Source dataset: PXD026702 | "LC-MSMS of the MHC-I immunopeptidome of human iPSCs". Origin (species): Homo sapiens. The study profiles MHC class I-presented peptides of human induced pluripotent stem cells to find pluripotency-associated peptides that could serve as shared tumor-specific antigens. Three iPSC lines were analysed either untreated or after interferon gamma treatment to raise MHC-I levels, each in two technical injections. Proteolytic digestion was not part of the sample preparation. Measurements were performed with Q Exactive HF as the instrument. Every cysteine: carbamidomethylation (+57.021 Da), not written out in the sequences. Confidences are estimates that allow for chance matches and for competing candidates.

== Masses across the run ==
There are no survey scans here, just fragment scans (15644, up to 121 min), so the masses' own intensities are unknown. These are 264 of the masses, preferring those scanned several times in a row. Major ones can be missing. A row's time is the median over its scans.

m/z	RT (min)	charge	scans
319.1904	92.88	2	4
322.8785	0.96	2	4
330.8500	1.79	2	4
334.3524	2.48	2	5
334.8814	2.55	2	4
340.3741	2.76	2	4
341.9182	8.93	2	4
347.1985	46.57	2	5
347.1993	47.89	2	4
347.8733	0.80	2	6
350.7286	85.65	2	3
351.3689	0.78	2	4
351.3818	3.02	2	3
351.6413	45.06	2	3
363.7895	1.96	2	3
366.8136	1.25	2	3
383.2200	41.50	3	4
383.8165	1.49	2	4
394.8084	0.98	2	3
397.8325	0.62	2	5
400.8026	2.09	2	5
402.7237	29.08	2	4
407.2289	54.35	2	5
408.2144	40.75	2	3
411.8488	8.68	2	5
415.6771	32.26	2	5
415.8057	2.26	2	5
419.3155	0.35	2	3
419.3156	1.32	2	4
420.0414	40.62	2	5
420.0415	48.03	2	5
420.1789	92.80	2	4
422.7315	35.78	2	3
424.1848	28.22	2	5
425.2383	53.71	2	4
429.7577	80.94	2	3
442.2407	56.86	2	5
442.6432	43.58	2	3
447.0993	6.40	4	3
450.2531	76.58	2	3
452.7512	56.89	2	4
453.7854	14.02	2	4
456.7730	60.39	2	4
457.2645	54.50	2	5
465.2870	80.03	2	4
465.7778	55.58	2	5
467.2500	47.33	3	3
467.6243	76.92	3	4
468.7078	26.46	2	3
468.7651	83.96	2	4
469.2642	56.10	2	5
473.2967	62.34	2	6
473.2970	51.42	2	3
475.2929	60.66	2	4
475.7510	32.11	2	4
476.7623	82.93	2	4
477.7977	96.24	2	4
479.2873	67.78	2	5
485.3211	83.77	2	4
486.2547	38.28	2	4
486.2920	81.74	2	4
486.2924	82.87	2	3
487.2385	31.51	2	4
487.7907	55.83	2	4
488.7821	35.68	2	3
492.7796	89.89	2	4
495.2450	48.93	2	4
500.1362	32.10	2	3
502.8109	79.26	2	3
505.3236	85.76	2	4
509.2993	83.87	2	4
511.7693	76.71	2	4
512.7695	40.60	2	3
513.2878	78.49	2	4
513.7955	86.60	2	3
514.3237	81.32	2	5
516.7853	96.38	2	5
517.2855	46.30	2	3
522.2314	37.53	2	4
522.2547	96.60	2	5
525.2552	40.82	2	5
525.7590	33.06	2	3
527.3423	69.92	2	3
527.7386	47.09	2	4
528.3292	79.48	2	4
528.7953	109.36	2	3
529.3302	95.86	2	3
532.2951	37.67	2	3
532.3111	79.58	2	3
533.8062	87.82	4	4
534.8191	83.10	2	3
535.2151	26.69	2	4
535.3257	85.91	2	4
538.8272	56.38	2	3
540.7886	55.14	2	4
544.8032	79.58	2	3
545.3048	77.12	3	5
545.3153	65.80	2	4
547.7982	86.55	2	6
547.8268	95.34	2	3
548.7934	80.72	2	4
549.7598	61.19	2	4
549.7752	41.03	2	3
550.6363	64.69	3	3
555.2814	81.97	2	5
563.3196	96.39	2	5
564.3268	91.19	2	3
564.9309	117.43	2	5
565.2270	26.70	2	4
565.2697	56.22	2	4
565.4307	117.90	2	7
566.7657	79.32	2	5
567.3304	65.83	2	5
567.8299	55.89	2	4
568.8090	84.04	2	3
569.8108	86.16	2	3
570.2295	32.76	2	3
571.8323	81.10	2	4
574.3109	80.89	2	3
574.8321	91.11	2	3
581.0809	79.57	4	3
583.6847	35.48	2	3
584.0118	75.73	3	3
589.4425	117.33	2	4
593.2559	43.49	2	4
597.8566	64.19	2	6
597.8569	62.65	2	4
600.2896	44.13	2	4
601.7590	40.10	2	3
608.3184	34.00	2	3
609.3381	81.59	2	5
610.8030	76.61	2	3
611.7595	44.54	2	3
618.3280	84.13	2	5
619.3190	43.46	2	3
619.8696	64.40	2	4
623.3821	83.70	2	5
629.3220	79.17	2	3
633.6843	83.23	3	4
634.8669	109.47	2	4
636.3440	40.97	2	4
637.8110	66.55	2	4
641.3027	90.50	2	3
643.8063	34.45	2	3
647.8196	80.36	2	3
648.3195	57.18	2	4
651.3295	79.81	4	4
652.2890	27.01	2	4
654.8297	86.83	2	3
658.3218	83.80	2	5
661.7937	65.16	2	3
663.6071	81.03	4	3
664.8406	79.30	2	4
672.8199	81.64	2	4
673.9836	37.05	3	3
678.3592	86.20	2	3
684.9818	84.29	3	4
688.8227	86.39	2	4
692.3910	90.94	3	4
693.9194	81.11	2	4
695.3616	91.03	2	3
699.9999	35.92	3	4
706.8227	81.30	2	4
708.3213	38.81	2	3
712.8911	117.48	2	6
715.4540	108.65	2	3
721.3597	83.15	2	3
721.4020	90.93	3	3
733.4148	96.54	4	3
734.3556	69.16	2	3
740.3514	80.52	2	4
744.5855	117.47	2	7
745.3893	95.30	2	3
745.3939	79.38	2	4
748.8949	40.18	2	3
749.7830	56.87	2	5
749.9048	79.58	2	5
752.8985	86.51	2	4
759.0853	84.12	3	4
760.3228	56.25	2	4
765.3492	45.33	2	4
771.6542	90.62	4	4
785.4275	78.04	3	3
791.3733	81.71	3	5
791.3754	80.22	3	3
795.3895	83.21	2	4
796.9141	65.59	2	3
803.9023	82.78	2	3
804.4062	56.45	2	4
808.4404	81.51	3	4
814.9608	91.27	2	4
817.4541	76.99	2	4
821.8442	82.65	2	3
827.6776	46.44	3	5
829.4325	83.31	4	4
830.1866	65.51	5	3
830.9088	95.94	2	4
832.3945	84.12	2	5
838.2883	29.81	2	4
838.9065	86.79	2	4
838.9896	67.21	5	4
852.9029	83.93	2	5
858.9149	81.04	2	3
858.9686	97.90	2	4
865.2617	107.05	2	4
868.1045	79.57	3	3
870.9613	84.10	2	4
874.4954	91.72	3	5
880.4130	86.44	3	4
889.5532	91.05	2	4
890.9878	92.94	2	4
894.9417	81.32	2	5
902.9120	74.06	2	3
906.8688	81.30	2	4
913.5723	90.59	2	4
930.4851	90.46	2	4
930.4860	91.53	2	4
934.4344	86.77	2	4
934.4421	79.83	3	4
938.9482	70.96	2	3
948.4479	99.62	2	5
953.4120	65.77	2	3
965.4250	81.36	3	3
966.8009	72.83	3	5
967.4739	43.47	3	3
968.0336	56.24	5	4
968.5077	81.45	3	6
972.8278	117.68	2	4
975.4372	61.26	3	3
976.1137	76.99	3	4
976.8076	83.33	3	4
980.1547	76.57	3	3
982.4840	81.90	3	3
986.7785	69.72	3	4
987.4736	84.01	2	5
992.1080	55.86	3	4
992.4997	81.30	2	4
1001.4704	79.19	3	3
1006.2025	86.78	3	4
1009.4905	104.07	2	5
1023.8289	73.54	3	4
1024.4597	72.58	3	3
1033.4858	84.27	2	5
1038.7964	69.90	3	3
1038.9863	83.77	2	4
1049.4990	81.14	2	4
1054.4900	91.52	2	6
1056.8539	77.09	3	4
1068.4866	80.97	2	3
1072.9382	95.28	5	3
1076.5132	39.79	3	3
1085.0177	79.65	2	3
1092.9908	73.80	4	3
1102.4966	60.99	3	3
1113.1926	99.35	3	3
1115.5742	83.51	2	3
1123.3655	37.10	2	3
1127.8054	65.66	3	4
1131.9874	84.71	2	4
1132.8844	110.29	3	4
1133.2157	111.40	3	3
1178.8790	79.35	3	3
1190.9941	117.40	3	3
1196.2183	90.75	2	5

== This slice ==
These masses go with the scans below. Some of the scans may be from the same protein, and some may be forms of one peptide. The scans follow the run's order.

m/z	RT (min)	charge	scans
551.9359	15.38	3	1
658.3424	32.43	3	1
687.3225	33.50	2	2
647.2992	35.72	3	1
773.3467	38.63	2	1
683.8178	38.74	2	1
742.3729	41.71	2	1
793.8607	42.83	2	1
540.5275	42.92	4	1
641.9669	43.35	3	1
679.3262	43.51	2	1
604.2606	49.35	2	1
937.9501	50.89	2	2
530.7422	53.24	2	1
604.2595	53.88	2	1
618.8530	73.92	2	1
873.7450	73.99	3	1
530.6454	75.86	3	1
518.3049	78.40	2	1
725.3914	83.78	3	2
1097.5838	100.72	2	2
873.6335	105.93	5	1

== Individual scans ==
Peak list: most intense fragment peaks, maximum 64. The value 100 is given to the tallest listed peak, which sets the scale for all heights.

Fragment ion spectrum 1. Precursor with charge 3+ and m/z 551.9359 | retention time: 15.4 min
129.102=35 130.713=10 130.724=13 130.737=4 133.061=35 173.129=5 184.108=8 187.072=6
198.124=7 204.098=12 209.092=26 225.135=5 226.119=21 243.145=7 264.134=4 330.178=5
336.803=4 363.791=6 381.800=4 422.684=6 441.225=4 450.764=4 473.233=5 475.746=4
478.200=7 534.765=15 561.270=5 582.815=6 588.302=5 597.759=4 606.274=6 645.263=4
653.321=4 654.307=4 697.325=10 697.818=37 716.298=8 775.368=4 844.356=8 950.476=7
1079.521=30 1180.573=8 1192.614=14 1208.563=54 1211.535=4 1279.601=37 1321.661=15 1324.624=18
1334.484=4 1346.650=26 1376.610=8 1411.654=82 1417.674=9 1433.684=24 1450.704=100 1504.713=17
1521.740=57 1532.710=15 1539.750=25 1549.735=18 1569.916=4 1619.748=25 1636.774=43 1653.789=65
Peaks accounted for:
y1: 133.061
y2: 204.098
y10: 1211.535
y10^2: 606.274
y11: 1324.624
y12: 1411.654
y13: 1539.750
b2: 243.145
b3: 330.178
b10: 1192.614
b11: 1321.661
b12: 1450.704
b13: 1521.740
y2-NH3: 187.072
y10-NH3^2: 597.759
y11-NH3^2: 654.307
y12-H2O^2: 697.325
y12-NH3^2: 697.818
b2-H2O: 225.135
b2-NH3: 226.119
b10-NH3^2: 588.302
b12-NH3: 1433.684
b13-NH3: 1504.713
precursor: 1653.789
Best candidate: NKSLAEQRQHEEAN 99%
From: PC4 and SFRS1-interacting protein (PSIP1, O75475)

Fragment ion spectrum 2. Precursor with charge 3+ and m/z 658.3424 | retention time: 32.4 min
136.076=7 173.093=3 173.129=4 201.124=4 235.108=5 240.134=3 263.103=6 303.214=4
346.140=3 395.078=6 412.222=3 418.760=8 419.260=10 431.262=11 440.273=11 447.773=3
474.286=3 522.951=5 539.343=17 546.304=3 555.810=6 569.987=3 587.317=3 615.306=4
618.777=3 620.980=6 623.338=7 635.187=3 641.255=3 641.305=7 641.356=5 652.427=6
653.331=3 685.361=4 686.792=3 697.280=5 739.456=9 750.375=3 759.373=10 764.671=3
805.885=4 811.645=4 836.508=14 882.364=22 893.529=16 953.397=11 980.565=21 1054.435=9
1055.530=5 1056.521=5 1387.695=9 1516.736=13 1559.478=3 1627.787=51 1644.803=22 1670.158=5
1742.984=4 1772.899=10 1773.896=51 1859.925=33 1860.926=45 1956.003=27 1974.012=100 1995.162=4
Peaks accounted for:
y2: 303.214
y3: 440.273
y4: 539.343
y5: 652.427
y6: 739.456
y7: 836.508
y7^2: 418.760
y8: 893.529
y9: 980.565
y12: 1387.695
y13: 1516.736
y14: 1644.803
y15: 1772.899
y16: 1859.925
b2: 201.124
y10-H2O^2: 546.304
y14-NH3: 1627.787
a2: 173.129
Y immonium: 136.076
y16 isotope: 1860.926
Best candidate: ISKQEYDESGPSIVHRK 99%
From: Actin, cytoplasmic 2 (ACTG1, P63261) (or a close relative)

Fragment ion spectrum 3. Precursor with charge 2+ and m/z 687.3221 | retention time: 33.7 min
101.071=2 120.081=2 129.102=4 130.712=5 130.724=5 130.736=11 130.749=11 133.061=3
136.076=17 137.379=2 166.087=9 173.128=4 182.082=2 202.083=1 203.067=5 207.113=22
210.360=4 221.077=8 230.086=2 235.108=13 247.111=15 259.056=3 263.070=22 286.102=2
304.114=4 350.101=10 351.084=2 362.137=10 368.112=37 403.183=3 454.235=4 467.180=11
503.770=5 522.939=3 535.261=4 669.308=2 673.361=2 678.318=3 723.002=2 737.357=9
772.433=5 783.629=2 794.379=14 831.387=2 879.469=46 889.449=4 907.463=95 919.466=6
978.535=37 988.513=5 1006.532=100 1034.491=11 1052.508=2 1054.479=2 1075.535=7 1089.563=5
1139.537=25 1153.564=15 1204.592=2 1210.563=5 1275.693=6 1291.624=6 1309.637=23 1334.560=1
Peaks accounted for:
y2: 221.077
y3: 368.112
y4: 467.180
y10: 1052.508
y11: 1139.537
y12: 1210.563
b2: 235.108
b5: 535.261
b7: 737.357
b8: 794.379
b9: 907.463
b9^2: 454.235
b10: 1006.532
b10^2: 503.770
b11: 1153.564
y2-H2O: 203.067
y3-CH4SO: 304.114
y3-H2O: 350.101
y4-CH4SO: 403.183
y10-H2O: 1034.491
y11-CH4SO: 1075.535
b9-H2O: 889.449
b10-H2O: 988.513
b11-CH4SO: 1089.563
b12-CH4SO: 1204.592
a2: 207.113
a9: 879.469
a10: 978.535
precursor-H2O^2: 678.318
internal VM[+15.9949]: 247.111
internal M[+15.9949]D: 263.070
internal VM[+15.9949]D: 362.137
Y immonium: 136.076
Best candidate: YASGRTTGIVM[+15.9949]DS 99%
From: Actin, cytoplasmic 2 (ACTG1, P63261) (or a close relative)

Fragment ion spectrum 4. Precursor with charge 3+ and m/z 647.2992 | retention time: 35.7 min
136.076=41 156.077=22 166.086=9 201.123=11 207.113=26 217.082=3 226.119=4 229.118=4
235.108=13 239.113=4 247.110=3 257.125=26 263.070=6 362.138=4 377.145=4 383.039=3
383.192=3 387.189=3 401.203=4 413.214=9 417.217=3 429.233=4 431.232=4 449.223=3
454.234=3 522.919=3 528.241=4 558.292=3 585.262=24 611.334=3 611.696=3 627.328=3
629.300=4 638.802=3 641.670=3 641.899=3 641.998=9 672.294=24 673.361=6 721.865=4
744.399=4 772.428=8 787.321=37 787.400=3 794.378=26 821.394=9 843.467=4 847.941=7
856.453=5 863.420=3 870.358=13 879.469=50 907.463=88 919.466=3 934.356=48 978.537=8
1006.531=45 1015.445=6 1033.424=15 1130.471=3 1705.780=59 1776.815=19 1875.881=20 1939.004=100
Against scan 3, the neutral mass is about 566.25 Da heavier. Recurring here: that scan's b2, b8, b9, b9^2 and b10. Shifted by that mass: scan 3's y2 to 787.321 (y8 here), y3 to 934.356 (y9 here), y4 to 1033.424 (y10 here), y11 to 1705.780 (y17 here), y12 to 1776.815 (y18 here).
Peaks accounted for:
y1: 156.077
y2: 257.125
y4: 413.214
y4^2: 207.113
y5: 528.241
y6: 585.262
y7: 672.294
y8: 787.321
y9: 934.356
y10: 1033.424
y17: 1705.780
y18: 1776.815
b2: 235.108
b8: 794.378
b9: 907.463
b9^2: 454.234
b10: 1006.531
y2-H2O: 239.113
y9-CH4SO: 870.358
a9: 879.469
a10: 978.537
internal VT: 201.123
internal VM[+15.9949]: 247.110
internal M[+15.9949]D: 263.070
internal VM[+15.9949]D: 362.138
internal GIVM[+15.9949]: 417.217
Y immonium: 136.076
Best candidate: YASGRTTGIVM[+15.9949]DSGDGVTH 99%
From: Actin, cytoplasmic 2 (ACTG1, P63261) (or a close relative)

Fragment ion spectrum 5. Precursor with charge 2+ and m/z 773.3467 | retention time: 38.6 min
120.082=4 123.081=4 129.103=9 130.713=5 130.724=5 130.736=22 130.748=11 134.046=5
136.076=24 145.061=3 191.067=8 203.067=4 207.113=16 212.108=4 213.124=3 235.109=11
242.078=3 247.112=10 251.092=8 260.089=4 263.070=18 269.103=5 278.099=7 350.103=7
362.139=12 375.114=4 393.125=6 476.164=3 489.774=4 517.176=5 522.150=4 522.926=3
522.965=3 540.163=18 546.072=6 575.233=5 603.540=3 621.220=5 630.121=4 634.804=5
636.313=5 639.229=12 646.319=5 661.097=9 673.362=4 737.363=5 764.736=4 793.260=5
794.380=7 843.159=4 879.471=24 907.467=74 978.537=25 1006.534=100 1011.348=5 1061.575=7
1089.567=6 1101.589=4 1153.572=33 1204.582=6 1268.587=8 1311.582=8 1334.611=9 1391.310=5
Relative to scan 3, the neutral mass is about 172.05 Da heavier. Recurring here: scan 3's b2, b7, b8, b9, b10 and b11. Shifted by that mass: scan 3's y2 to 393.125 (y4 here), y3 to 540.163 (y5 here), y4 to 639.229 (y6 here), y11 to 1311.582 (y13 here).
Peaks accounted for:
y1: 134.046
y2: 191.067
y3: 278.099
y4: 393.125
y5: 540.163
y6: 639.229
y13: 1311.582
b2: 235.109
b6: 636.313
b7: 737.363
b8: 794.380
b9: 907.467
b10: 1006.534
b11: 1153.572
b12: 1268.587
b12^2: 634.804
y3-H2O: 260.089
y4-H2O: 375.114
y5-CH4SO: 476.164
y5-H2O: 522.150
y6-CH4SO: 575.233
y6-H2O: 621.220
b11-CH4SO: 1089.567
a2: 207.113
a9: 879.471
a10: 978.537
internal SG: 145.061
internal DS: 203.067
internal VM[+15.9949]: 247.112
internal M[+15.9949]D: 263.070
internal M[+15.9949]DS: 350.103
internal VM[+15.9949]D: 362.139
Y immonium: 136.076
Best candidate: YASGRTTGIVM[+15.9949]DSGD 99%
From: Actin, cytoplasmic 2 (ACTG1, P63261) (or a close relative)

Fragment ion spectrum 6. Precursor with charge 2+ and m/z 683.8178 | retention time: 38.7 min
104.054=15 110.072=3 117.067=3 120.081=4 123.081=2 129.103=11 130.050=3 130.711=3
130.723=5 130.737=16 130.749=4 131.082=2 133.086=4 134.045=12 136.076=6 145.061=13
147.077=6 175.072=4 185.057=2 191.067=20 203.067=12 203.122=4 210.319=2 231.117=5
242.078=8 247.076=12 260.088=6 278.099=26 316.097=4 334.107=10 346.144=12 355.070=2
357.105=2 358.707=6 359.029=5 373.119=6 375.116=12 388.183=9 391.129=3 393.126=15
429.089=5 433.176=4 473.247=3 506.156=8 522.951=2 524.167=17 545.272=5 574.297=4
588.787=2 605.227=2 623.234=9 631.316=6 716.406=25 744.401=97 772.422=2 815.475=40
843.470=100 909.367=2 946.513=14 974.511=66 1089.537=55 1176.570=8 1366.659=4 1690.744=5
Compared with scan 5, this peptide measures about 179.06 Da lighter. Shared peaks include that scan's y1, y2, y3 and y4. Shifted by that mass, divided by the ion's charge: that scan's b11 to 974.511 (b10 here), b12 to 1089.537 (b11 here), b12^2 to 545.272 (b11^2 here).
Peaks accounted for:
y1: 134.045
y2: 191.067
y3: 278.099
y4: 393.126
y5: 524.167
y6: 623.234
b5: 473.247
b6: 574.297
b7: 631.316
b8: 744.401
b9: 843.470
b10: 974.511
b11: 1089.537
b11^2: 545.272
b12: 1176.570
b12^2: 588.787
y3-H2O: 260.088
y4-H2O: 375.116
y5-H2O: 506.156
y6-H2O: 605.227
a2: 131.082
a8: 716.406
a9: 815.475
a10: 946.513
internal SG-CO: 117.067
internal SG: 145.061
internal DS-CO: 175.072
internal DS-H2O: 185.057
internal DS: 203.067
internal VM-CO: 203.122
internal VM: 231.117
internal MD: 247.076
internal MDS-H2O: 316.097
internal MDS: 334.107
internal VMD: 346.144
internal MDSG: 391.129
internal VMDS: 433.176
M immonium: 104.054
Best candidate: ASGRTTGIVMDSGD 99%
From: Actin, cytoplasmic 2 (ACTG1, P63261) (or a close relative)

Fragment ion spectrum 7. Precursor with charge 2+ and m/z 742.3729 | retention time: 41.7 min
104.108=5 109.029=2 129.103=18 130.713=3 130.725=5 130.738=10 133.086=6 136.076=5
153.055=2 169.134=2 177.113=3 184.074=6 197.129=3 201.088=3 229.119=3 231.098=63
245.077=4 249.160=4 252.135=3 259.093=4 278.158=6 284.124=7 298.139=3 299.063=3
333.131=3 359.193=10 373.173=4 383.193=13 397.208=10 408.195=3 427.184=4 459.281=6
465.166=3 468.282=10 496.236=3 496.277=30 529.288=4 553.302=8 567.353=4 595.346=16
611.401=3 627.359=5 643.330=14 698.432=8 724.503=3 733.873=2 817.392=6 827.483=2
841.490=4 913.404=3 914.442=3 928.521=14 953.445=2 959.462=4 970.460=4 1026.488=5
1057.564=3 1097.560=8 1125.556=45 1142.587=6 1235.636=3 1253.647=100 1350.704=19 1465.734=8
Peaks accounted for:
b2: 231.098
b3: 359.193
b10: 1125.556
b11: 1253.647
b12: 1350.704
b11-H2O: 1235.636
a10: 1097.560
internal ED: 245.077
internal EDK: 373.173
Best candidate: TEKLGHKSEDKPD 35%
From: BCL-6 corepressor-like protein 1 (BCORL1, Q5H9F3), if the peptide is right

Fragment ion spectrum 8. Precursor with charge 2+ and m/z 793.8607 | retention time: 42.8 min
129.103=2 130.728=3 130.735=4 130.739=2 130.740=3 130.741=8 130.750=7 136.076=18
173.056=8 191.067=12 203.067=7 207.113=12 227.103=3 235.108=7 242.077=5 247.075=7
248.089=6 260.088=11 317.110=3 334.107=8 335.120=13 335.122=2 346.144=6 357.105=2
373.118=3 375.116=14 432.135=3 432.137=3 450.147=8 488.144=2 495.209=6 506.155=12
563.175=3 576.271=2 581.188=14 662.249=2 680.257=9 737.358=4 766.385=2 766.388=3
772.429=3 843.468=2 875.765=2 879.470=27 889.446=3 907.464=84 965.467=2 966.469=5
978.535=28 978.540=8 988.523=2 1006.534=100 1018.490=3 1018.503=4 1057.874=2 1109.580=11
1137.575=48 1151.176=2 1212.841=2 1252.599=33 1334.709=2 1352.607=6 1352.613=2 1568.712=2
Compared with scan 5, this peptide measures about 41.03 Da heavier. The peaks in common include that scan's b2, b7, b9 and b10. Shifted by that mass: that scan's y5 to 581.188 (y6 here), y6 to 680.257 (y7 here), y13 to 1352.613 (y14 here).
Peaks accounted for:
y2: 191.067
y3: 248.089
y4: 335.120
y5: 450.147
y6: 581.188
y7: 680.257
y14: 1352.613
b2: 235.108
b7: 737.358
b9: 907.464
b10: 1006.534
b11: 1137.575
b12: 1252.599
y2-H2O: 173.056
y4-H2O: 317.110
y5-H2O: 432.135
y6-H2O: 563.175
y7-H2O: 662.249
b9-H2O: 889.446
b10-H2O: 988.523
a2: 207.113
a9: 879.470
a10: 978.540
a11: 1109.580
internal DS: 203.067
internal DSG-H2O: 242.077
internal MD: 247.075
internal DSG: 260.088
internal MDS: 334.107
internal VMD: 346.144
internal DSGD: 375.116
Y immonium: 136.076
Best candidate: YASGRTTGIVMDSGDG 99%
From: Actin, cytoplasmic 2 (ACTG1, P63261) (or a close relative)

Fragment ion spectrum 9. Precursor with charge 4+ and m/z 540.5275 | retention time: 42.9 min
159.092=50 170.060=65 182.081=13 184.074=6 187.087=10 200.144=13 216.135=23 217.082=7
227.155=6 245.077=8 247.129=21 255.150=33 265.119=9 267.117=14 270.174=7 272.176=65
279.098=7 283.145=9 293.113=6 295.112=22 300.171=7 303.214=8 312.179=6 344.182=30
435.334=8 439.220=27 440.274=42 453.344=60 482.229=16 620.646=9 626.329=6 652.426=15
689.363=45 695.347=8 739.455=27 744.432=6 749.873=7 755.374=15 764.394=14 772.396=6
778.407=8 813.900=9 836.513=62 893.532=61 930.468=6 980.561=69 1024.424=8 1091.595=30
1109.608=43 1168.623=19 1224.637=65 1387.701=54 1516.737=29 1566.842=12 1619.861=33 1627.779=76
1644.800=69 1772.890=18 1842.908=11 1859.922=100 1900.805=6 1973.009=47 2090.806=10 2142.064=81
Against scan 2, this peptide measures about 186.08 Da heavier. Shared peaks include scan 2's y7, y8, y9, y12, y13, y14, y15 and y16.
Peaks accounted for:
y2: 303.214
y3: 440.274
y4^2: 270.174
y5: 652.426
y6: 739.455
y7: 836.513
y8: 893.532
y9: 980.561
y10: 1109.608
y11: 1224.637
y12: 1387.701
y13: 1516.737
y14: 1644.800
y15: 1772.890
y16: 1859.922
y16^2: 930.468
y16^3: 620.646
y17: 1973.009
b2: 300.171
b6: 772.396
y10-H2O: 1091.595
y13-H2O^2: 749.873
y14-NH3: 1627.779
y14-H2O^2: 813.900
y16-NH3: 1842.908
b5-NH3: 626.329
b6-NH3: 755.374
a2: 272.176
internal SK: 216.135
internal ES: 217.082
internal DE: 245.077
internal EY-CO: 265.119
internal YD: 279.098
internal EY: 293.113
W immonium: 159.092
Best candidate: WISKQEYDESGPSIVHRK 99%
From: Actin, cytoplasmic 2 (ACTG1, P63261) (or a close relative)

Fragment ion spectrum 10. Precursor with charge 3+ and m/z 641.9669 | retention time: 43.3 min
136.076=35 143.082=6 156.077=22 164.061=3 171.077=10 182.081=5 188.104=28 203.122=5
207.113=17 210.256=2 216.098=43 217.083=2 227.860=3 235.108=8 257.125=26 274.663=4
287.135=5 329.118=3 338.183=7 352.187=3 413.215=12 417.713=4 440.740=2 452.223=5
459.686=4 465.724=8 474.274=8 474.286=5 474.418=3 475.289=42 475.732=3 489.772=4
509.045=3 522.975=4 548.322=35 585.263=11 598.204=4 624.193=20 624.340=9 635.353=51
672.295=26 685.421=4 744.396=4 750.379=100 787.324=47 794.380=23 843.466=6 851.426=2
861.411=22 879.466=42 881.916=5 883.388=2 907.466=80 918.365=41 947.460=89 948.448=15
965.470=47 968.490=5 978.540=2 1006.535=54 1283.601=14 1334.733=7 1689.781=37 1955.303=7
Compared with scan 4, this peptide measures about 16.00 Da lighter. Recurring here: scan 4's b10, y1, y2, y4, y4^2, y6, y7 and y8. Shifted by that mass: that scan's y9 to 918.365, y17 to 1689.781.
Peaks accounted for:
y1: 156.077
y2: 257.125
y4: 413.215
y4^2: 207.113
y6: 585.263
y7: 672.295
y8: 787.324
y9: 918.365
y9^2: 459.686
y17: 1689.781
b2: 235.108
b8: 794.380
b9: 907.466
b10: 1006.535
y3-H2O: 338.183
a9: 879.466
a10: 978.540
internal ASG: 216.098
Y immonium: 136.076
Best candidate: YASGRTTGIVMDSGDGVTH 99%
From: Actin, cytoplasmic 2 (ACTG1, P63261) (or a close relative)

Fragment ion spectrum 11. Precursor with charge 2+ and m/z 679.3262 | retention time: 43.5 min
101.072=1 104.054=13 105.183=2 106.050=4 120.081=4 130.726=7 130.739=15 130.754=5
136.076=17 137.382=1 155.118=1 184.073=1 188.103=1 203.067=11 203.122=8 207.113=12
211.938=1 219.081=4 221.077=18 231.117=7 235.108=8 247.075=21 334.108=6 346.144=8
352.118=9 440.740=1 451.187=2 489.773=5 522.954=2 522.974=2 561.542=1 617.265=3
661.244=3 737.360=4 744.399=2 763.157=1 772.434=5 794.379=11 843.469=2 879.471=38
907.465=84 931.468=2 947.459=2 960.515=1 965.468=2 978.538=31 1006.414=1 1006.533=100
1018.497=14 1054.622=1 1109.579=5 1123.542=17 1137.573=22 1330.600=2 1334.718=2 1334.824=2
Against scan 3, this peptide measures about 15.99 Da lighter. Recurring here: scan 3's b2, b7, b8, b9, b10 and y2. Shifted by that mass: scan 3's b11 to 1137.573, y3 to 352.118, y4 to 451.187, y11 to 1123.542.
Peaks accounted for:
y1: 106.050
y2: 221.077
y3: 352.118
y4: 451.187
y11: 1123.542
b2: 235.108
b7: 737.360
b8: 794.379
b9: 907.465
b10: 1006.533
b11: 1137.573
y2-H2O: 203.067
y3-H2O: 334.108
y10-H2O: 1018.497
a2: 207.113
a9: 879.471
a10: 978.538
a11: 1109.579
internal VM-CO: 203.122
internal MD-CO: 219.081
internal VM: 231.117
internal MD: 247.075
internal VMD: 346.144
M immonium: 104.054
Y immonium: 136.076
Best candidate: YASGRTTGIVMDS 99%
From: Actin, cytoplasmic 2 (ACTG1, P63261) (or a close relative)

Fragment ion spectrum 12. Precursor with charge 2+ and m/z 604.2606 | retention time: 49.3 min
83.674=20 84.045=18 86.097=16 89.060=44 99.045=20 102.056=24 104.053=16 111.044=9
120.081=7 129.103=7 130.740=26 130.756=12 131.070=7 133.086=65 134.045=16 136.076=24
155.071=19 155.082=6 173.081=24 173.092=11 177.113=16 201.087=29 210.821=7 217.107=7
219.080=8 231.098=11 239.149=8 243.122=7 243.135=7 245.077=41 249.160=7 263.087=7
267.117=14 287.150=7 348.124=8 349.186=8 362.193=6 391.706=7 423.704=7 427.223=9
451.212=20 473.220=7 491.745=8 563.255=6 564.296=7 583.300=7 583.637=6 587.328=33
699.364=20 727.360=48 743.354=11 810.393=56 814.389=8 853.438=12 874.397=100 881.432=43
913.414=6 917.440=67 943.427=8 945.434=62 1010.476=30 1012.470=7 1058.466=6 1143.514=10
Peaks accounted for:
y1: 134.045
y2: 263.087
y7: 913.414
b3: 451.212
b4: 564.296
b5: 727.360
b6: 874.397
b7: 945.434
b7^2: 473.220
y2-H2O: 245.077
y8-CH4SO: 1012.470
y8-H2O: 1058.466
b6-CH4SO: 810.393
b7-CH4SO: 881.432
b8-CH4SO: 1010.476
a2: 267.117
a5: 699.364
a7: 917.440
internal M[+15.9949]AE: 348.124
E-H2O immonium: 84.045
L/I immonium: 86.097
E immonium: 102.056
M immonium: 104.053
Y immonium: 136.076
Best candidate: MYRLYM[+15.9949]AED 99%
From: Cytochrome b5 (CYB5A, P00167)

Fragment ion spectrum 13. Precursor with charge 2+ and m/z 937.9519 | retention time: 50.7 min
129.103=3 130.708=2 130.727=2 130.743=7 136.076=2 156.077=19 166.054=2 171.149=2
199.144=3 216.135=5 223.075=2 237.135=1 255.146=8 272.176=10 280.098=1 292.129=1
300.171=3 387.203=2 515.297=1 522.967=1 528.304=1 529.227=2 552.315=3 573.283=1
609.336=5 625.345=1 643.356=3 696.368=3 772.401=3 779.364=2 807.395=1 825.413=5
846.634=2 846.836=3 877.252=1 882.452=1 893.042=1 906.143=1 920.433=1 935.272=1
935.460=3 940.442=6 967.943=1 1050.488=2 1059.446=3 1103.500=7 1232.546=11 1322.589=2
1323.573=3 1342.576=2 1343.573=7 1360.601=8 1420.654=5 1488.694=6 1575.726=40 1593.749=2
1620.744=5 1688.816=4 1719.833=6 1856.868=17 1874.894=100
Compared with scan 9, this peptide measures about 284.19 Da lighter. Shared peaks include that scan's b2 and b6. Shifted by that mass: scan 9's y3 to 156.077 (y1 here), y7 to 552.315 (y5 here), y8 to 609.336 (y6 here), y9 to 696.368 (y7 here), y10 to 825.413 (y8 here).
Peaks accounted for:
y1: 156.077
y2: 255.146
y5: 552.315
y6: 609.336
y7: 696.368
y8: 825.413
y9: 940.442
y10: 1103.500
y11: 1232.546
y12: 1360.601
y13: 1488.694
y14: 1575.726
y15: 1688.816
b2: 300.171
b3: 387.203
b4: 515.297
b5: 643.356
b6: 772.401
b7: 935.460
b8: 1050.488
b11: 1323.573
b12: 1420.654
b14: 1620.744
b15: 1719.833
y2-H2O: 237.135
y8-H2O: 807.395
y12-NH3: 1343.573
y14-H2O^2: 779.364
b5-H2O: 625.345
a2: 272.176
precursor: 1874.894
internal SK: 216.135
Y immonium: 136.076
Best candidate: WISKQEYDESGPSIVH 99%
From: Actin, cytoplasmic 2 (ACTG1, P63261) (or a close relative)

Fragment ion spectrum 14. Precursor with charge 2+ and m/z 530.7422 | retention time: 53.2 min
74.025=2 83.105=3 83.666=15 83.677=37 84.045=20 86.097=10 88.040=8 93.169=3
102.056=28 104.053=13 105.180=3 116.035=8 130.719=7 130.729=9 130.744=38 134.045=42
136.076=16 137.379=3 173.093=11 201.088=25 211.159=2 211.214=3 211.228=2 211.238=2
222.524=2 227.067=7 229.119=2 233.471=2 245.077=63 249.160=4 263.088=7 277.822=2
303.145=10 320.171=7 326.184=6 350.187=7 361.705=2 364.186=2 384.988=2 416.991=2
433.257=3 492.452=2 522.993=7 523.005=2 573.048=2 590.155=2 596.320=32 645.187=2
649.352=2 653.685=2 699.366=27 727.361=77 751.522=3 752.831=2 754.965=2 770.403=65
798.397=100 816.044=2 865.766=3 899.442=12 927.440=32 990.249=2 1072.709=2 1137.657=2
Against scan 12, this peptide measures about 147.04 Da lighter. The peaks in common include that scan's y1 and y2. Shifted by that mass: that scan's b6 to 727.361 (b5 here), b7 to 798.397 (b6 here).
Peaks accounted for:
y1: 134.045
y2: 263.088
b2: 320.171
b3: 433.257
b4: 596.320
b5: 727.361
b5^2: 364.186
b6: 798.397
b7: 927.440
y1-H2O: 116.035
y2-H2O: 245.077
b2-NH3: 303.145
a5: 699.366
a6: 770.403
a7: 899.442
internal AE-CO: 173.093
internal AE: 201.088
E-H2O immonium: 84.045
L/I immonium: 86.097
D immonium: 88.040
E immonium: 102.056
M immonium: 104.053
Y immonium: 136.076
Best candidate: YRLYMAED 99%
From: Cytochrome b5 (CYB5A, P00167)

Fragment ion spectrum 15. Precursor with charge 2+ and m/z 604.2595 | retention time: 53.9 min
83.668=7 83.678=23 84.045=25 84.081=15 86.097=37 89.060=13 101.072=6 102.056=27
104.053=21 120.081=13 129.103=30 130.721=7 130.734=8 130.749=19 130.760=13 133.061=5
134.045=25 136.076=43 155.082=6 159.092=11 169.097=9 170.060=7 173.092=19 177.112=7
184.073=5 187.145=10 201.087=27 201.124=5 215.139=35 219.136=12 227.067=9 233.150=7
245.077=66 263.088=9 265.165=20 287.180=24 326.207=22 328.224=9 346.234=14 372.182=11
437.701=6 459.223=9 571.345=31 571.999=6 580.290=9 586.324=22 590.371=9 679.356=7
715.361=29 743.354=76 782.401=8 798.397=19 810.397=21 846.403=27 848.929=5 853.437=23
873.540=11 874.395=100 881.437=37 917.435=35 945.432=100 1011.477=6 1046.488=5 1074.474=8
The same precursor as scan 12, but 5 min later. A modification may sit on another residue here, which would move the fragments between the two sites. Shared peaks include scan 12's b6, b7, y1 and y2.
Peaks accounted for:
y1: 134.045
y2: 263.088
b4: 580.290
b5: 743.354
b5^2: 372.182
b6: 874.395
b6^2: 437.701
b7: 945.432
b8: 1074.474
y2-H2O: 245.077
b5-CH4SO: 679.356
b6-CH4SO: 810.397
b7-CH4SO: 881.437
a5: 715.361
a6: 846.403
a7: 917.435
E-H2O immonium: 84.045
L/I immonium: 86.097
E immonium: 102.056
M immonium: 104.053
Y immonium: 136.076
Best candidate: M[+15.9949]YRLYMAED 99%
From: Cytochrome b5 (CYB5A, P00167)

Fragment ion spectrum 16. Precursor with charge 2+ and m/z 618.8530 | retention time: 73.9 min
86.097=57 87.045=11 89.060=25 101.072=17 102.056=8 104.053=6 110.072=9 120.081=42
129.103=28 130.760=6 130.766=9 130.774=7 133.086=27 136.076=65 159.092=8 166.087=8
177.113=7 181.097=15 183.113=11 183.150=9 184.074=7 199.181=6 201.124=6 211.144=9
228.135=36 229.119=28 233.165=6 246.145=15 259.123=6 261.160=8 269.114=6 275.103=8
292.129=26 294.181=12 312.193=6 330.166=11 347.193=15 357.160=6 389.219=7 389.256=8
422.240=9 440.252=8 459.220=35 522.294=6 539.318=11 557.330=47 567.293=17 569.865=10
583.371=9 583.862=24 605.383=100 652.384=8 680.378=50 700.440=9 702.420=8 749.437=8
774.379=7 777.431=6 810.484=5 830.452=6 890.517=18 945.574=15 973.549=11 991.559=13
Peaks accounted for:
y2: 246.145
y3: 347.193
y5: 557.330
y8: 945.574
b2: 292.129
b4: 567.293
b5: 680.378
b6: 777.431
b6^2: 389.219
b7: 890.517
b8: 991.559
y2-H2O: 228.135
y2-NH3: 229.119
y3-NH3: 330.166
y5-H2O: 539.318
b2-NH3: 275.103
b8-H2O: 973.549
a5: 652.384
a6: 749.437
internal LP-CO: 183.150
internal LP: 211.144
internal FL-CO: 233.165
internal FL: 261.160
internal PLT-H2O: 294.181
internal PLT: 312.193
internal KFL: 389.256
internal PLTQ: 440.252
L/I immonium: 86.097
Q immonium: 101.072
F immonium: 120.081
Y immonium: 136.076
Best candidate: YQKFLPLTQV 99%
From: Dynactin subunit 5 (DCTN5, Q9BTE1)

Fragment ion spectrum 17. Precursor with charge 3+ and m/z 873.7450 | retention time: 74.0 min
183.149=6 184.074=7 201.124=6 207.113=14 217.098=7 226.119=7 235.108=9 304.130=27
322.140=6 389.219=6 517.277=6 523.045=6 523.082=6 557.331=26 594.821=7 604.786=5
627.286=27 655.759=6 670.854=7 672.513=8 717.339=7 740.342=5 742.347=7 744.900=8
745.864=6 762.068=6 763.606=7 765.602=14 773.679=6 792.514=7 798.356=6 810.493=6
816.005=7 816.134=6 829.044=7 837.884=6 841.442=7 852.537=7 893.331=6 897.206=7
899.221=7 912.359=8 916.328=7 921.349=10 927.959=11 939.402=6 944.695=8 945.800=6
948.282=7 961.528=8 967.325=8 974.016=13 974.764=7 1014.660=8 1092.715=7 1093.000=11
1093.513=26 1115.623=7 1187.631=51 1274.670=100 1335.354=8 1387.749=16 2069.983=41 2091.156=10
Peaks accounted for:
y5: 557.331
y8: 961.528
y10: 1187.631
y11: 1274.670
y12: 1387.749
y14^2: 841.442
y18: 2069.983
y19^2: 1093.000
b2: 235.108
b3: 322.140
b2-H2O: 217.098
b3-H2O: 304.130
a2: 207.113
internal SL: 201.124
Best candidate: FSSLDTDGDMYISPEEFKPIAEK 90%
From: Selenoprotein N (SELENON, Q9NZV5)

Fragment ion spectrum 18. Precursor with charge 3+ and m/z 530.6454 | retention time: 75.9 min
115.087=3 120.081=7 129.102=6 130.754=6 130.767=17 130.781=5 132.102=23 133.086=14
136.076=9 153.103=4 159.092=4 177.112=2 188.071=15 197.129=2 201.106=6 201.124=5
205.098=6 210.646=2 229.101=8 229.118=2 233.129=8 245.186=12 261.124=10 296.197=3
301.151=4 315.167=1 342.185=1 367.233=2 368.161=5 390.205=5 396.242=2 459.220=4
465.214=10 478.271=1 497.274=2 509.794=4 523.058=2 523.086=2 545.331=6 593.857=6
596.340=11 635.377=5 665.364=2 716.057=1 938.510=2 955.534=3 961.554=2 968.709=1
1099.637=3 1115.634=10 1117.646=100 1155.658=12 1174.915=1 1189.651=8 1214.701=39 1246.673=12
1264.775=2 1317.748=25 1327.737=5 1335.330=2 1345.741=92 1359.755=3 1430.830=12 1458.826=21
Peaks accounted for:
y1: 132.102
y2: 245.186
y11^2: 596.340
b8: 961.554
b9^2: 509.794
b10: 1117.646
b11: 1214.701
b12: 1345.741
b13: 1458.826
b10-H2O: 1099.637
b12-H2O: 1327.737
a12: 1317.748
a13: 1430.830
internal VP: 197.129
internal PM-CO: 201.106
internal PM: 229.101
internal PML: 342.185
Y immonium: 136.076
Best candidate: RKNKTLGYGVPMLL 99%
From: Cytochrome c oxidase assembly protein COX16 homolog, mitochondrial (COX16, Q9P0S2)

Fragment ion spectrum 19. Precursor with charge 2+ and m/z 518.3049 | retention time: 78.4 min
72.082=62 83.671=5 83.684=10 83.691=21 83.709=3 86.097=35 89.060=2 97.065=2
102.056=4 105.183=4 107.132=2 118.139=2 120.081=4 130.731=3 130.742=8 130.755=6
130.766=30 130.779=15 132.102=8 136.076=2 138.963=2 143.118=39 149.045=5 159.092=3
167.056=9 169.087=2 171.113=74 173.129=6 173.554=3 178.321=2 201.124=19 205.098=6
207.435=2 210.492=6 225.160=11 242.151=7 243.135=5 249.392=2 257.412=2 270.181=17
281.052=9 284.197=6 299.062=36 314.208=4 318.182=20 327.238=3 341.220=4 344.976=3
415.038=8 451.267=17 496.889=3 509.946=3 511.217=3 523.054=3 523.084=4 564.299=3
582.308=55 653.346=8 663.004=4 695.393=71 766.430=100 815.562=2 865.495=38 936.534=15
Peaks accounted for:
y1: 132.102
y3: 451.267
y4: 582.308
y5: 695.393
y6: 766.430
y7: 865.495
y8: 936.534
b2: 171.113
b3: 270.181
b4: 341.220
y4-H2O: 564.299
a2: 143.118
internal AVA: 242.151
internal VAL: 284.197
V immonium: 72.082
L/I immonium: 86.097
Y immonium: 136.076
Best candidate: VAVALMYRL 99%
From: Cytochrome b5 (CYB5A, P00167)

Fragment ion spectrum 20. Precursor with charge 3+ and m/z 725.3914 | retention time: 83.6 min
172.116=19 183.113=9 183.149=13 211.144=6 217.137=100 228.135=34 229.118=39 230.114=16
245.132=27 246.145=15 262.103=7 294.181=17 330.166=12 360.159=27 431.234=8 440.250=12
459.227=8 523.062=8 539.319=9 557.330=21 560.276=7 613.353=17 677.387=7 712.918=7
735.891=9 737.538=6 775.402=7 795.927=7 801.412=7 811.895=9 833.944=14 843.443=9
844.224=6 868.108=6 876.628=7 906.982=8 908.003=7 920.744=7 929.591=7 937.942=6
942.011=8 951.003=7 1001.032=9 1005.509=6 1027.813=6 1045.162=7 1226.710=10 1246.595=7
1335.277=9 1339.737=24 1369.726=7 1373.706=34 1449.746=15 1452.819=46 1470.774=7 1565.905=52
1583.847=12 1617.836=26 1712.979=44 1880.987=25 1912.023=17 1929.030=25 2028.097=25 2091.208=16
Relative to scan 16, this peptide measures about 937.46 Da heavier. Shared peaks include scan 16's y2 and y5. Shifted by that mass: scan 16's b5 to 1617.836 (b13 here), b8 to 1929.030 (b16 here).
Peaks accounted for:
y2: 246.145
y5: 557.330
y15^2: 908.003
b2: 245.132
b3: 360.159
b4: 459.227
b5: 560.276
b7: 775.402
b13: 1617.836
b16: 1929.030
y2-H2O: 228.135
y2-NH3: 229.118
y3-NH3: 330.166
y5-H2O: 539.319
a2: 217.137
a4: 431.234
internal PLTQ: 440.250
Best candidate: MIDVTKSYYQKFLPLTQV 90%
From: Dynactin subunit 5 (DCTN5, Q9BTE1)

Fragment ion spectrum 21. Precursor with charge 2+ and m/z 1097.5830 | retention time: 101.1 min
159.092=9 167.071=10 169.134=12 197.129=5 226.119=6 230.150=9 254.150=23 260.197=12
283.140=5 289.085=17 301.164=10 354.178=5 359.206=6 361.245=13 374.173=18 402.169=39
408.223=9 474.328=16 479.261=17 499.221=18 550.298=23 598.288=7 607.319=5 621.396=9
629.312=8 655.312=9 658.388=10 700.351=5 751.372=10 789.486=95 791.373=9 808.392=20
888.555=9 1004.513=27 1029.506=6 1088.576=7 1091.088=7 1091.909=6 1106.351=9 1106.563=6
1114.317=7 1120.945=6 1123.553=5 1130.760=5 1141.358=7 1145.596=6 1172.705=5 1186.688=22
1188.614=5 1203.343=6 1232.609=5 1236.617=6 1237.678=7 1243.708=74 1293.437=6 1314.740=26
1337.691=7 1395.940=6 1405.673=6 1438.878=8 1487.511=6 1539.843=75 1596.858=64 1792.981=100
Peaks accounted for: none
Best candidate: unassigned

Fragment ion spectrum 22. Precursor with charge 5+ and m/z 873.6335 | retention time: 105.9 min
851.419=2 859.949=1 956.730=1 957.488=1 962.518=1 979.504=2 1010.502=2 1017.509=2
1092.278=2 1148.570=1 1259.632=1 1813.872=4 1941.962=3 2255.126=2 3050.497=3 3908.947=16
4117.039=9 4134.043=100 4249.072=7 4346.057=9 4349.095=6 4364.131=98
Peaks accounted for: none
Best candidate: no confident match

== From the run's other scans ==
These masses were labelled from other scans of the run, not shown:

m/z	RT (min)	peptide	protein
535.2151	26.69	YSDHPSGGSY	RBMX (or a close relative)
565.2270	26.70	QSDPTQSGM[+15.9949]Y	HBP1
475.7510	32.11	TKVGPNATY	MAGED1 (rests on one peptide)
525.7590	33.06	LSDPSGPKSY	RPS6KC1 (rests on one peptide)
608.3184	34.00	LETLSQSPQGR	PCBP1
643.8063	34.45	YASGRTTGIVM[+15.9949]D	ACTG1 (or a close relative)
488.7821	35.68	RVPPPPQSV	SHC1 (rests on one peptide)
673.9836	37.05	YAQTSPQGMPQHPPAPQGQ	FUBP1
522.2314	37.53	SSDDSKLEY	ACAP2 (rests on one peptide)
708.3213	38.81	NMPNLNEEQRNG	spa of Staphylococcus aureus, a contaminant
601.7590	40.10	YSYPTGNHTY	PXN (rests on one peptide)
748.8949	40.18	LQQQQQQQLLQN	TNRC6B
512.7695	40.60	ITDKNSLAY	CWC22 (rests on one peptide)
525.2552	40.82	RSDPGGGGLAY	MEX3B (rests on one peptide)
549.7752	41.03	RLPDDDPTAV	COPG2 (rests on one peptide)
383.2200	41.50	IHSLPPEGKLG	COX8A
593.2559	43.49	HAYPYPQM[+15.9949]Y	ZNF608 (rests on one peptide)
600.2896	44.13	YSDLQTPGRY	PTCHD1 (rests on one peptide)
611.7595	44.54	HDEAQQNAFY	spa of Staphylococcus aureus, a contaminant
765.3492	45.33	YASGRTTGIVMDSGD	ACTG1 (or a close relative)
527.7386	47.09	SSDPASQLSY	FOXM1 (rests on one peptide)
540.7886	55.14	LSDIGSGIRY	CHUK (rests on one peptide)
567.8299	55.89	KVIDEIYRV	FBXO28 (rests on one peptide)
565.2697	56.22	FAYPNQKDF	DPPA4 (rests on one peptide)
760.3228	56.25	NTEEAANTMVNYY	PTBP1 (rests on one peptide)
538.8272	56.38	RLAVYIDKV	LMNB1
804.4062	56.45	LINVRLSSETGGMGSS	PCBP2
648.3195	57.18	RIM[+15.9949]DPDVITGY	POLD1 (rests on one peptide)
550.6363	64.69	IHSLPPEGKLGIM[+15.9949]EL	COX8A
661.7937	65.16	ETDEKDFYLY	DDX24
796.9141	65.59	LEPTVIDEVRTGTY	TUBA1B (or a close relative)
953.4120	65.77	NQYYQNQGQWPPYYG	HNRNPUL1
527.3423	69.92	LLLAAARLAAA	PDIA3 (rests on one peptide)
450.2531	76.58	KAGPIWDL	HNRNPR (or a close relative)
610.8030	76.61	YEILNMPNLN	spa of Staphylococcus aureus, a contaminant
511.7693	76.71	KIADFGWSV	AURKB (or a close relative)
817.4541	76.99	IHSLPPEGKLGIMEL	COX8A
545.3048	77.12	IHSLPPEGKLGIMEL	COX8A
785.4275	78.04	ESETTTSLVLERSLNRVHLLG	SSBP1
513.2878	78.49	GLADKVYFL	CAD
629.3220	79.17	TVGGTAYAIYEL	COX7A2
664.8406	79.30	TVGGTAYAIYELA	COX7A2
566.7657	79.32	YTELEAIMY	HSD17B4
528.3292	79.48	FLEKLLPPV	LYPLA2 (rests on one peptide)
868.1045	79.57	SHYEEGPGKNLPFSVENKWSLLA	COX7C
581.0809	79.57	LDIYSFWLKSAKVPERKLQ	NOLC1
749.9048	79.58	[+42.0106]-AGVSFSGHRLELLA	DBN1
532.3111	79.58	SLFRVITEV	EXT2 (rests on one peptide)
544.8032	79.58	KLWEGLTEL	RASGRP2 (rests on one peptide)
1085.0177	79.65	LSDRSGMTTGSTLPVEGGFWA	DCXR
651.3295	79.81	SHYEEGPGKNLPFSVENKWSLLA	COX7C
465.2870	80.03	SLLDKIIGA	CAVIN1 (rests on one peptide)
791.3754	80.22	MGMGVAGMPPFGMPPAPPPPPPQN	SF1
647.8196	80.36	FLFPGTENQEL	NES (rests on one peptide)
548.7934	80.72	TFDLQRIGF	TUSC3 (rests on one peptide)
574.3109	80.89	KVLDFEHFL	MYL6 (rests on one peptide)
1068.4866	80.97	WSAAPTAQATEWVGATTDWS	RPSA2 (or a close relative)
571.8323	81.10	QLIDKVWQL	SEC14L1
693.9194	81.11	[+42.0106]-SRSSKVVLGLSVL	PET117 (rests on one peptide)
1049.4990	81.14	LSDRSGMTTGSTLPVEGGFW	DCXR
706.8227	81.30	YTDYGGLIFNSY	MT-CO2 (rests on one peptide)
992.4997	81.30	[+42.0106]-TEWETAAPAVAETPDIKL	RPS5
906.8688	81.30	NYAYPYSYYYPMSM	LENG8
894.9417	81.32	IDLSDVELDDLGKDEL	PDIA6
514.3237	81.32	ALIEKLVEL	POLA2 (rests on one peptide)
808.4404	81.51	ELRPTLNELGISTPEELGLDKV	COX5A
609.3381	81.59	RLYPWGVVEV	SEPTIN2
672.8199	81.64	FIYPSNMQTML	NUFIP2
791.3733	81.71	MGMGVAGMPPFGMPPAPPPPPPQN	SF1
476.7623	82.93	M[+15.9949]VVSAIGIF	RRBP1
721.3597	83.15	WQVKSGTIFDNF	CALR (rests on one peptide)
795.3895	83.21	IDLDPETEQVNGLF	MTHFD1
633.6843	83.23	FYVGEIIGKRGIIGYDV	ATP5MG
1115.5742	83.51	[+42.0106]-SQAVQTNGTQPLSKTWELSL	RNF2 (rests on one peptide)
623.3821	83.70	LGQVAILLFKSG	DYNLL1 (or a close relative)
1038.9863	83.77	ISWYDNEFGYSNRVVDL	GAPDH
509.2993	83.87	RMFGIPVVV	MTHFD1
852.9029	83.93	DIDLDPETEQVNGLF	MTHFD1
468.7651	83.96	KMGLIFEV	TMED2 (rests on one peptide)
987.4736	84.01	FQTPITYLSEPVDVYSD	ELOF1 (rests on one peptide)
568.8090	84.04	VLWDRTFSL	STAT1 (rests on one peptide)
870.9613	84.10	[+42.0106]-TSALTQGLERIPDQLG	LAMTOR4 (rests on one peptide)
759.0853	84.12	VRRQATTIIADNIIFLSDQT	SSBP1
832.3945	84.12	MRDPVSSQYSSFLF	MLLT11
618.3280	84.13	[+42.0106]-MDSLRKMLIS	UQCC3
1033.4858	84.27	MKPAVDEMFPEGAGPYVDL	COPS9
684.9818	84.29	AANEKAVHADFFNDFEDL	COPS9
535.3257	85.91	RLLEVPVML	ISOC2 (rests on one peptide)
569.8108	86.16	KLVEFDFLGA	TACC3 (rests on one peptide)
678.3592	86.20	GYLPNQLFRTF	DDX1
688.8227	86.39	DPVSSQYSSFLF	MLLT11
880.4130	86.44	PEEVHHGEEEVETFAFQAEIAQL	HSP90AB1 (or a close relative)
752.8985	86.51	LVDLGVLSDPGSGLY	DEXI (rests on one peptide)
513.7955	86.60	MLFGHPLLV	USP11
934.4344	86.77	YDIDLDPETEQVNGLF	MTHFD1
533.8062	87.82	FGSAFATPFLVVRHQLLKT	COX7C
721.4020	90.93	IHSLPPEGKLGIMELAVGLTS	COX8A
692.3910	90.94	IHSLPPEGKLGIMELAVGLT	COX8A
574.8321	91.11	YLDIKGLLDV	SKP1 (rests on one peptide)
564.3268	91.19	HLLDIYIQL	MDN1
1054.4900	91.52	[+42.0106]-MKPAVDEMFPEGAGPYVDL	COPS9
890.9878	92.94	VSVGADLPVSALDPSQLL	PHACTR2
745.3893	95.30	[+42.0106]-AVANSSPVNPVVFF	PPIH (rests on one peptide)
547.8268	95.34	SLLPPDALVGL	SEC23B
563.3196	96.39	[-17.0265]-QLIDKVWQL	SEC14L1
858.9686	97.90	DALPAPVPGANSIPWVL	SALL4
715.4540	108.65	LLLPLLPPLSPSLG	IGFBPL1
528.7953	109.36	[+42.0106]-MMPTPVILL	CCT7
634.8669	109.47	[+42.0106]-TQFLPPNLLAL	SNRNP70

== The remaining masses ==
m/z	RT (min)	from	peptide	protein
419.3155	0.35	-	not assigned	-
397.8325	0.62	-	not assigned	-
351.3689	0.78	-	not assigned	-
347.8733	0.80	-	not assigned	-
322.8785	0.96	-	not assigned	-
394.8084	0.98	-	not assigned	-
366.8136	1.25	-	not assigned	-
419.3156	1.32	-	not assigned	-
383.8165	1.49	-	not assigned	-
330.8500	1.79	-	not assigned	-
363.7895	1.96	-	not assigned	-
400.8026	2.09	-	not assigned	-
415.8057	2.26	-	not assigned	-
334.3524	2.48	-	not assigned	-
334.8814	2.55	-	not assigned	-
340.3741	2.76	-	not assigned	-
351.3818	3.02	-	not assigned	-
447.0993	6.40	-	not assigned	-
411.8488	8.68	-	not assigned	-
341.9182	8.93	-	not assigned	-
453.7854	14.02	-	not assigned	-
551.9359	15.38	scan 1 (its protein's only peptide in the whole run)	NKSLAEQRQHEEAN	PSIP1 (rests on one peptide)
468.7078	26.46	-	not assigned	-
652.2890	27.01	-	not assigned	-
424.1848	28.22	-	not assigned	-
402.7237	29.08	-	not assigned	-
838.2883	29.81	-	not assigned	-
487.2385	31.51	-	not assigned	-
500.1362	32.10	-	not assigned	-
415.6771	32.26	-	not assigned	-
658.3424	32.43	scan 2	ISKQEYDESGPSIVHRK	ACTG1 (or a close relative)
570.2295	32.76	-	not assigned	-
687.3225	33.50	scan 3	YASGRTTGIVM[+15.9949]DS	ACTG1 (or a close relative)
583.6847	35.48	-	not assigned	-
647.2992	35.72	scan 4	YASGRTTGIVM[+15.9949]DSGDGVTH	ACTG1 (or a close relative)
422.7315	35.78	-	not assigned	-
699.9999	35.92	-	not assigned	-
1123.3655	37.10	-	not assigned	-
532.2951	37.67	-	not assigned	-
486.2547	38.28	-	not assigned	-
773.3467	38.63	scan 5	YASGRTTGIVM[+15.9949]DSGD	ACTG1 (or a close relative)
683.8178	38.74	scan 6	ASGRTTGIVMDSGD	ACTG1 (or a close relative)
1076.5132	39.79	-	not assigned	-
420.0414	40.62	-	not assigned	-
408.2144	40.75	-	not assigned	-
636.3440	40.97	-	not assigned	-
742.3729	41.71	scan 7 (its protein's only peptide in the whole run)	TEKLGHKSEDKPD (only a guess)	BCORL1, if the peptide is right (rests on one peptide)
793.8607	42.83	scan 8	YASGRTTGIVMDSGDG	ACTG1 (or a close relative)
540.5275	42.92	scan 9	WISKQEYDESGPSIVHRK	ACTG1 (or a close relative)
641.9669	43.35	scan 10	YASGRTTGIVMDSGDGVTH	ACTG1 (or a close relative)
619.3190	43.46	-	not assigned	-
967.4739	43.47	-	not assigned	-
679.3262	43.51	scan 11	YASGRTTGIVMDS	ACTG1 (or a close relative)
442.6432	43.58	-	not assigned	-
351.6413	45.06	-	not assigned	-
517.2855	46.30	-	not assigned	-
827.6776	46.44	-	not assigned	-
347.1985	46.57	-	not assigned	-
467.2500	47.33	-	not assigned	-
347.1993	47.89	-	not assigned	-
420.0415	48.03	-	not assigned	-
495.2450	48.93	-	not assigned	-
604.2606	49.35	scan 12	MYRLYM[+15.9949]AED	CYB5A
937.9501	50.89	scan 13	WISKQEYDESGPSIVH	ACTG1 (or a close relative)
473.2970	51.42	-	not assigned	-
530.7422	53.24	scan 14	YRLYMAED	CYB5A
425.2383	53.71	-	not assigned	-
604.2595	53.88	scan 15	M[+15.9949]YRLYMAED	CYB5A
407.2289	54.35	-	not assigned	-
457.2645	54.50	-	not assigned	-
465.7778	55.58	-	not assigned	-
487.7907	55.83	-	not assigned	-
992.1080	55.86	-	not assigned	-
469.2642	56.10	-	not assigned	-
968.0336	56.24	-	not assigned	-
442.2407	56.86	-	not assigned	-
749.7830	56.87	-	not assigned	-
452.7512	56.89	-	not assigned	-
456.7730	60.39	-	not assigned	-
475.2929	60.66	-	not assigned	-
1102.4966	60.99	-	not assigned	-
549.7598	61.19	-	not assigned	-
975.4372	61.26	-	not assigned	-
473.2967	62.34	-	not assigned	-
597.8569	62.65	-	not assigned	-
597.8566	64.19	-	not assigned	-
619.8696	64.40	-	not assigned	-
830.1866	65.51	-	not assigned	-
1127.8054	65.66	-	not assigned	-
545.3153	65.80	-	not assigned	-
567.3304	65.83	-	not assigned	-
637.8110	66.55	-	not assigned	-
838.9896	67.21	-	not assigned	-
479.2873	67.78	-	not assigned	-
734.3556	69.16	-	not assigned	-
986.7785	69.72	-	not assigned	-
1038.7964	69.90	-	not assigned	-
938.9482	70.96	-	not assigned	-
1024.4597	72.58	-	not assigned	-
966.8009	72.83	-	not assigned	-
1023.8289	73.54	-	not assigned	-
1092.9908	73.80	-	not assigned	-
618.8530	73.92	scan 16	YQKFLPLTQV	DCTN5
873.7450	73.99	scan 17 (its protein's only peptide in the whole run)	FSSLDTDGDMYISPEEFKPIAEK	SELENON (rests on one peptide)
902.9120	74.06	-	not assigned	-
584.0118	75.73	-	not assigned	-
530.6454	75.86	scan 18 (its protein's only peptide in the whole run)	RKNKTLGYGVPMLL	COX16 (rests on one peptide)
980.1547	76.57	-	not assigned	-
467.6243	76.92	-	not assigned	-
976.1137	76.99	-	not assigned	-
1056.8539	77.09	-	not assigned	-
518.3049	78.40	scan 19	VAVALMYRL	CYB5A
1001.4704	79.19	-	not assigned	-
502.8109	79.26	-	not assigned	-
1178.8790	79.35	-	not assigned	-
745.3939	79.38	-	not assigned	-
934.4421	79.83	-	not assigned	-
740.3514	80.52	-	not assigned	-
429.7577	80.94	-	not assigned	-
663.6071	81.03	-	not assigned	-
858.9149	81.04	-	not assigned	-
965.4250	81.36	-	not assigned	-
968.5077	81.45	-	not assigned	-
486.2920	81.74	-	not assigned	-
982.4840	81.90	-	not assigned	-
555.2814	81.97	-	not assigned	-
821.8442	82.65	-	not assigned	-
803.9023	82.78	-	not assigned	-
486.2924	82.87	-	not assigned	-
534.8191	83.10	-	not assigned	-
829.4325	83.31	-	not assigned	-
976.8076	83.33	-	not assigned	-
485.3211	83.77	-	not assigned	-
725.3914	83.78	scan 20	MIDVTKSYYQKFLPLTQV	DCTN5
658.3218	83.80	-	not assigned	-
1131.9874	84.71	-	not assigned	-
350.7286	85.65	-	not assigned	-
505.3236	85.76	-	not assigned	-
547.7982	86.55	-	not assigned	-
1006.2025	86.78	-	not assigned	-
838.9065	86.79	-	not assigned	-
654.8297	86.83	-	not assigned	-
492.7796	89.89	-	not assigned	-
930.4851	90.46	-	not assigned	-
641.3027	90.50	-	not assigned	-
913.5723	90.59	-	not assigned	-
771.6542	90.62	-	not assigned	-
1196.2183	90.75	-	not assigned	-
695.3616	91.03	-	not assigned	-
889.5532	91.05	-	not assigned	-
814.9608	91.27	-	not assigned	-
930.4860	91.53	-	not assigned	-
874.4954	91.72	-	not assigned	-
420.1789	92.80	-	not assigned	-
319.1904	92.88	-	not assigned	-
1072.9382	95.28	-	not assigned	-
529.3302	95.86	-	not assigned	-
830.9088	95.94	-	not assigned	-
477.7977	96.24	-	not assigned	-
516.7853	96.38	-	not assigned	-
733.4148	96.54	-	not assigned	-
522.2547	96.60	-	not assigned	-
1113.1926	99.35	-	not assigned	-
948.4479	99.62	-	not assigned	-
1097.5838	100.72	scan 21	not assigned	-
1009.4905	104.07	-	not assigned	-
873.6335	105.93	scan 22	not assigned	-
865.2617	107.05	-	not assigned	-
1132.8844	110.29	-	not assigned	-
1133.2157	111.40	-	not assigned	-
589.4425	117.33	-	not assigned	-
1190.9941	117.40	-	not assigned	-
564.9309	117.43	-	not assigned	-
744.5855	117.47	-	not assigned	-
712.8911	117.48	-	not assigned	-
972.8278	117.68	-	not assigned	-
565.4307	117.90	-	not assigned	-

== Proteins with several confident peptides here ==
- Scans 2, 3, 4, 5, 6, 8, 9, 10, 11 and 13: 8 peptides of Actin, cytoplasmic 2 (ACTG1, P63261). These scans cover residues 143-161 and 356-373 of its 375 residues. Each could also come from a close relative.
- Scans 12, 14, 15 and 19: 3 peptides of Cytochrome b5 (CYB5A, P00167). These scans cover residues 121-134 of its 134 residues.
- Scans 16 and 20: 2 peptides of Dynactin subunit 5 (DCTN5, Q9BTE1). These scans cover residues 165-182 of its 182 residues.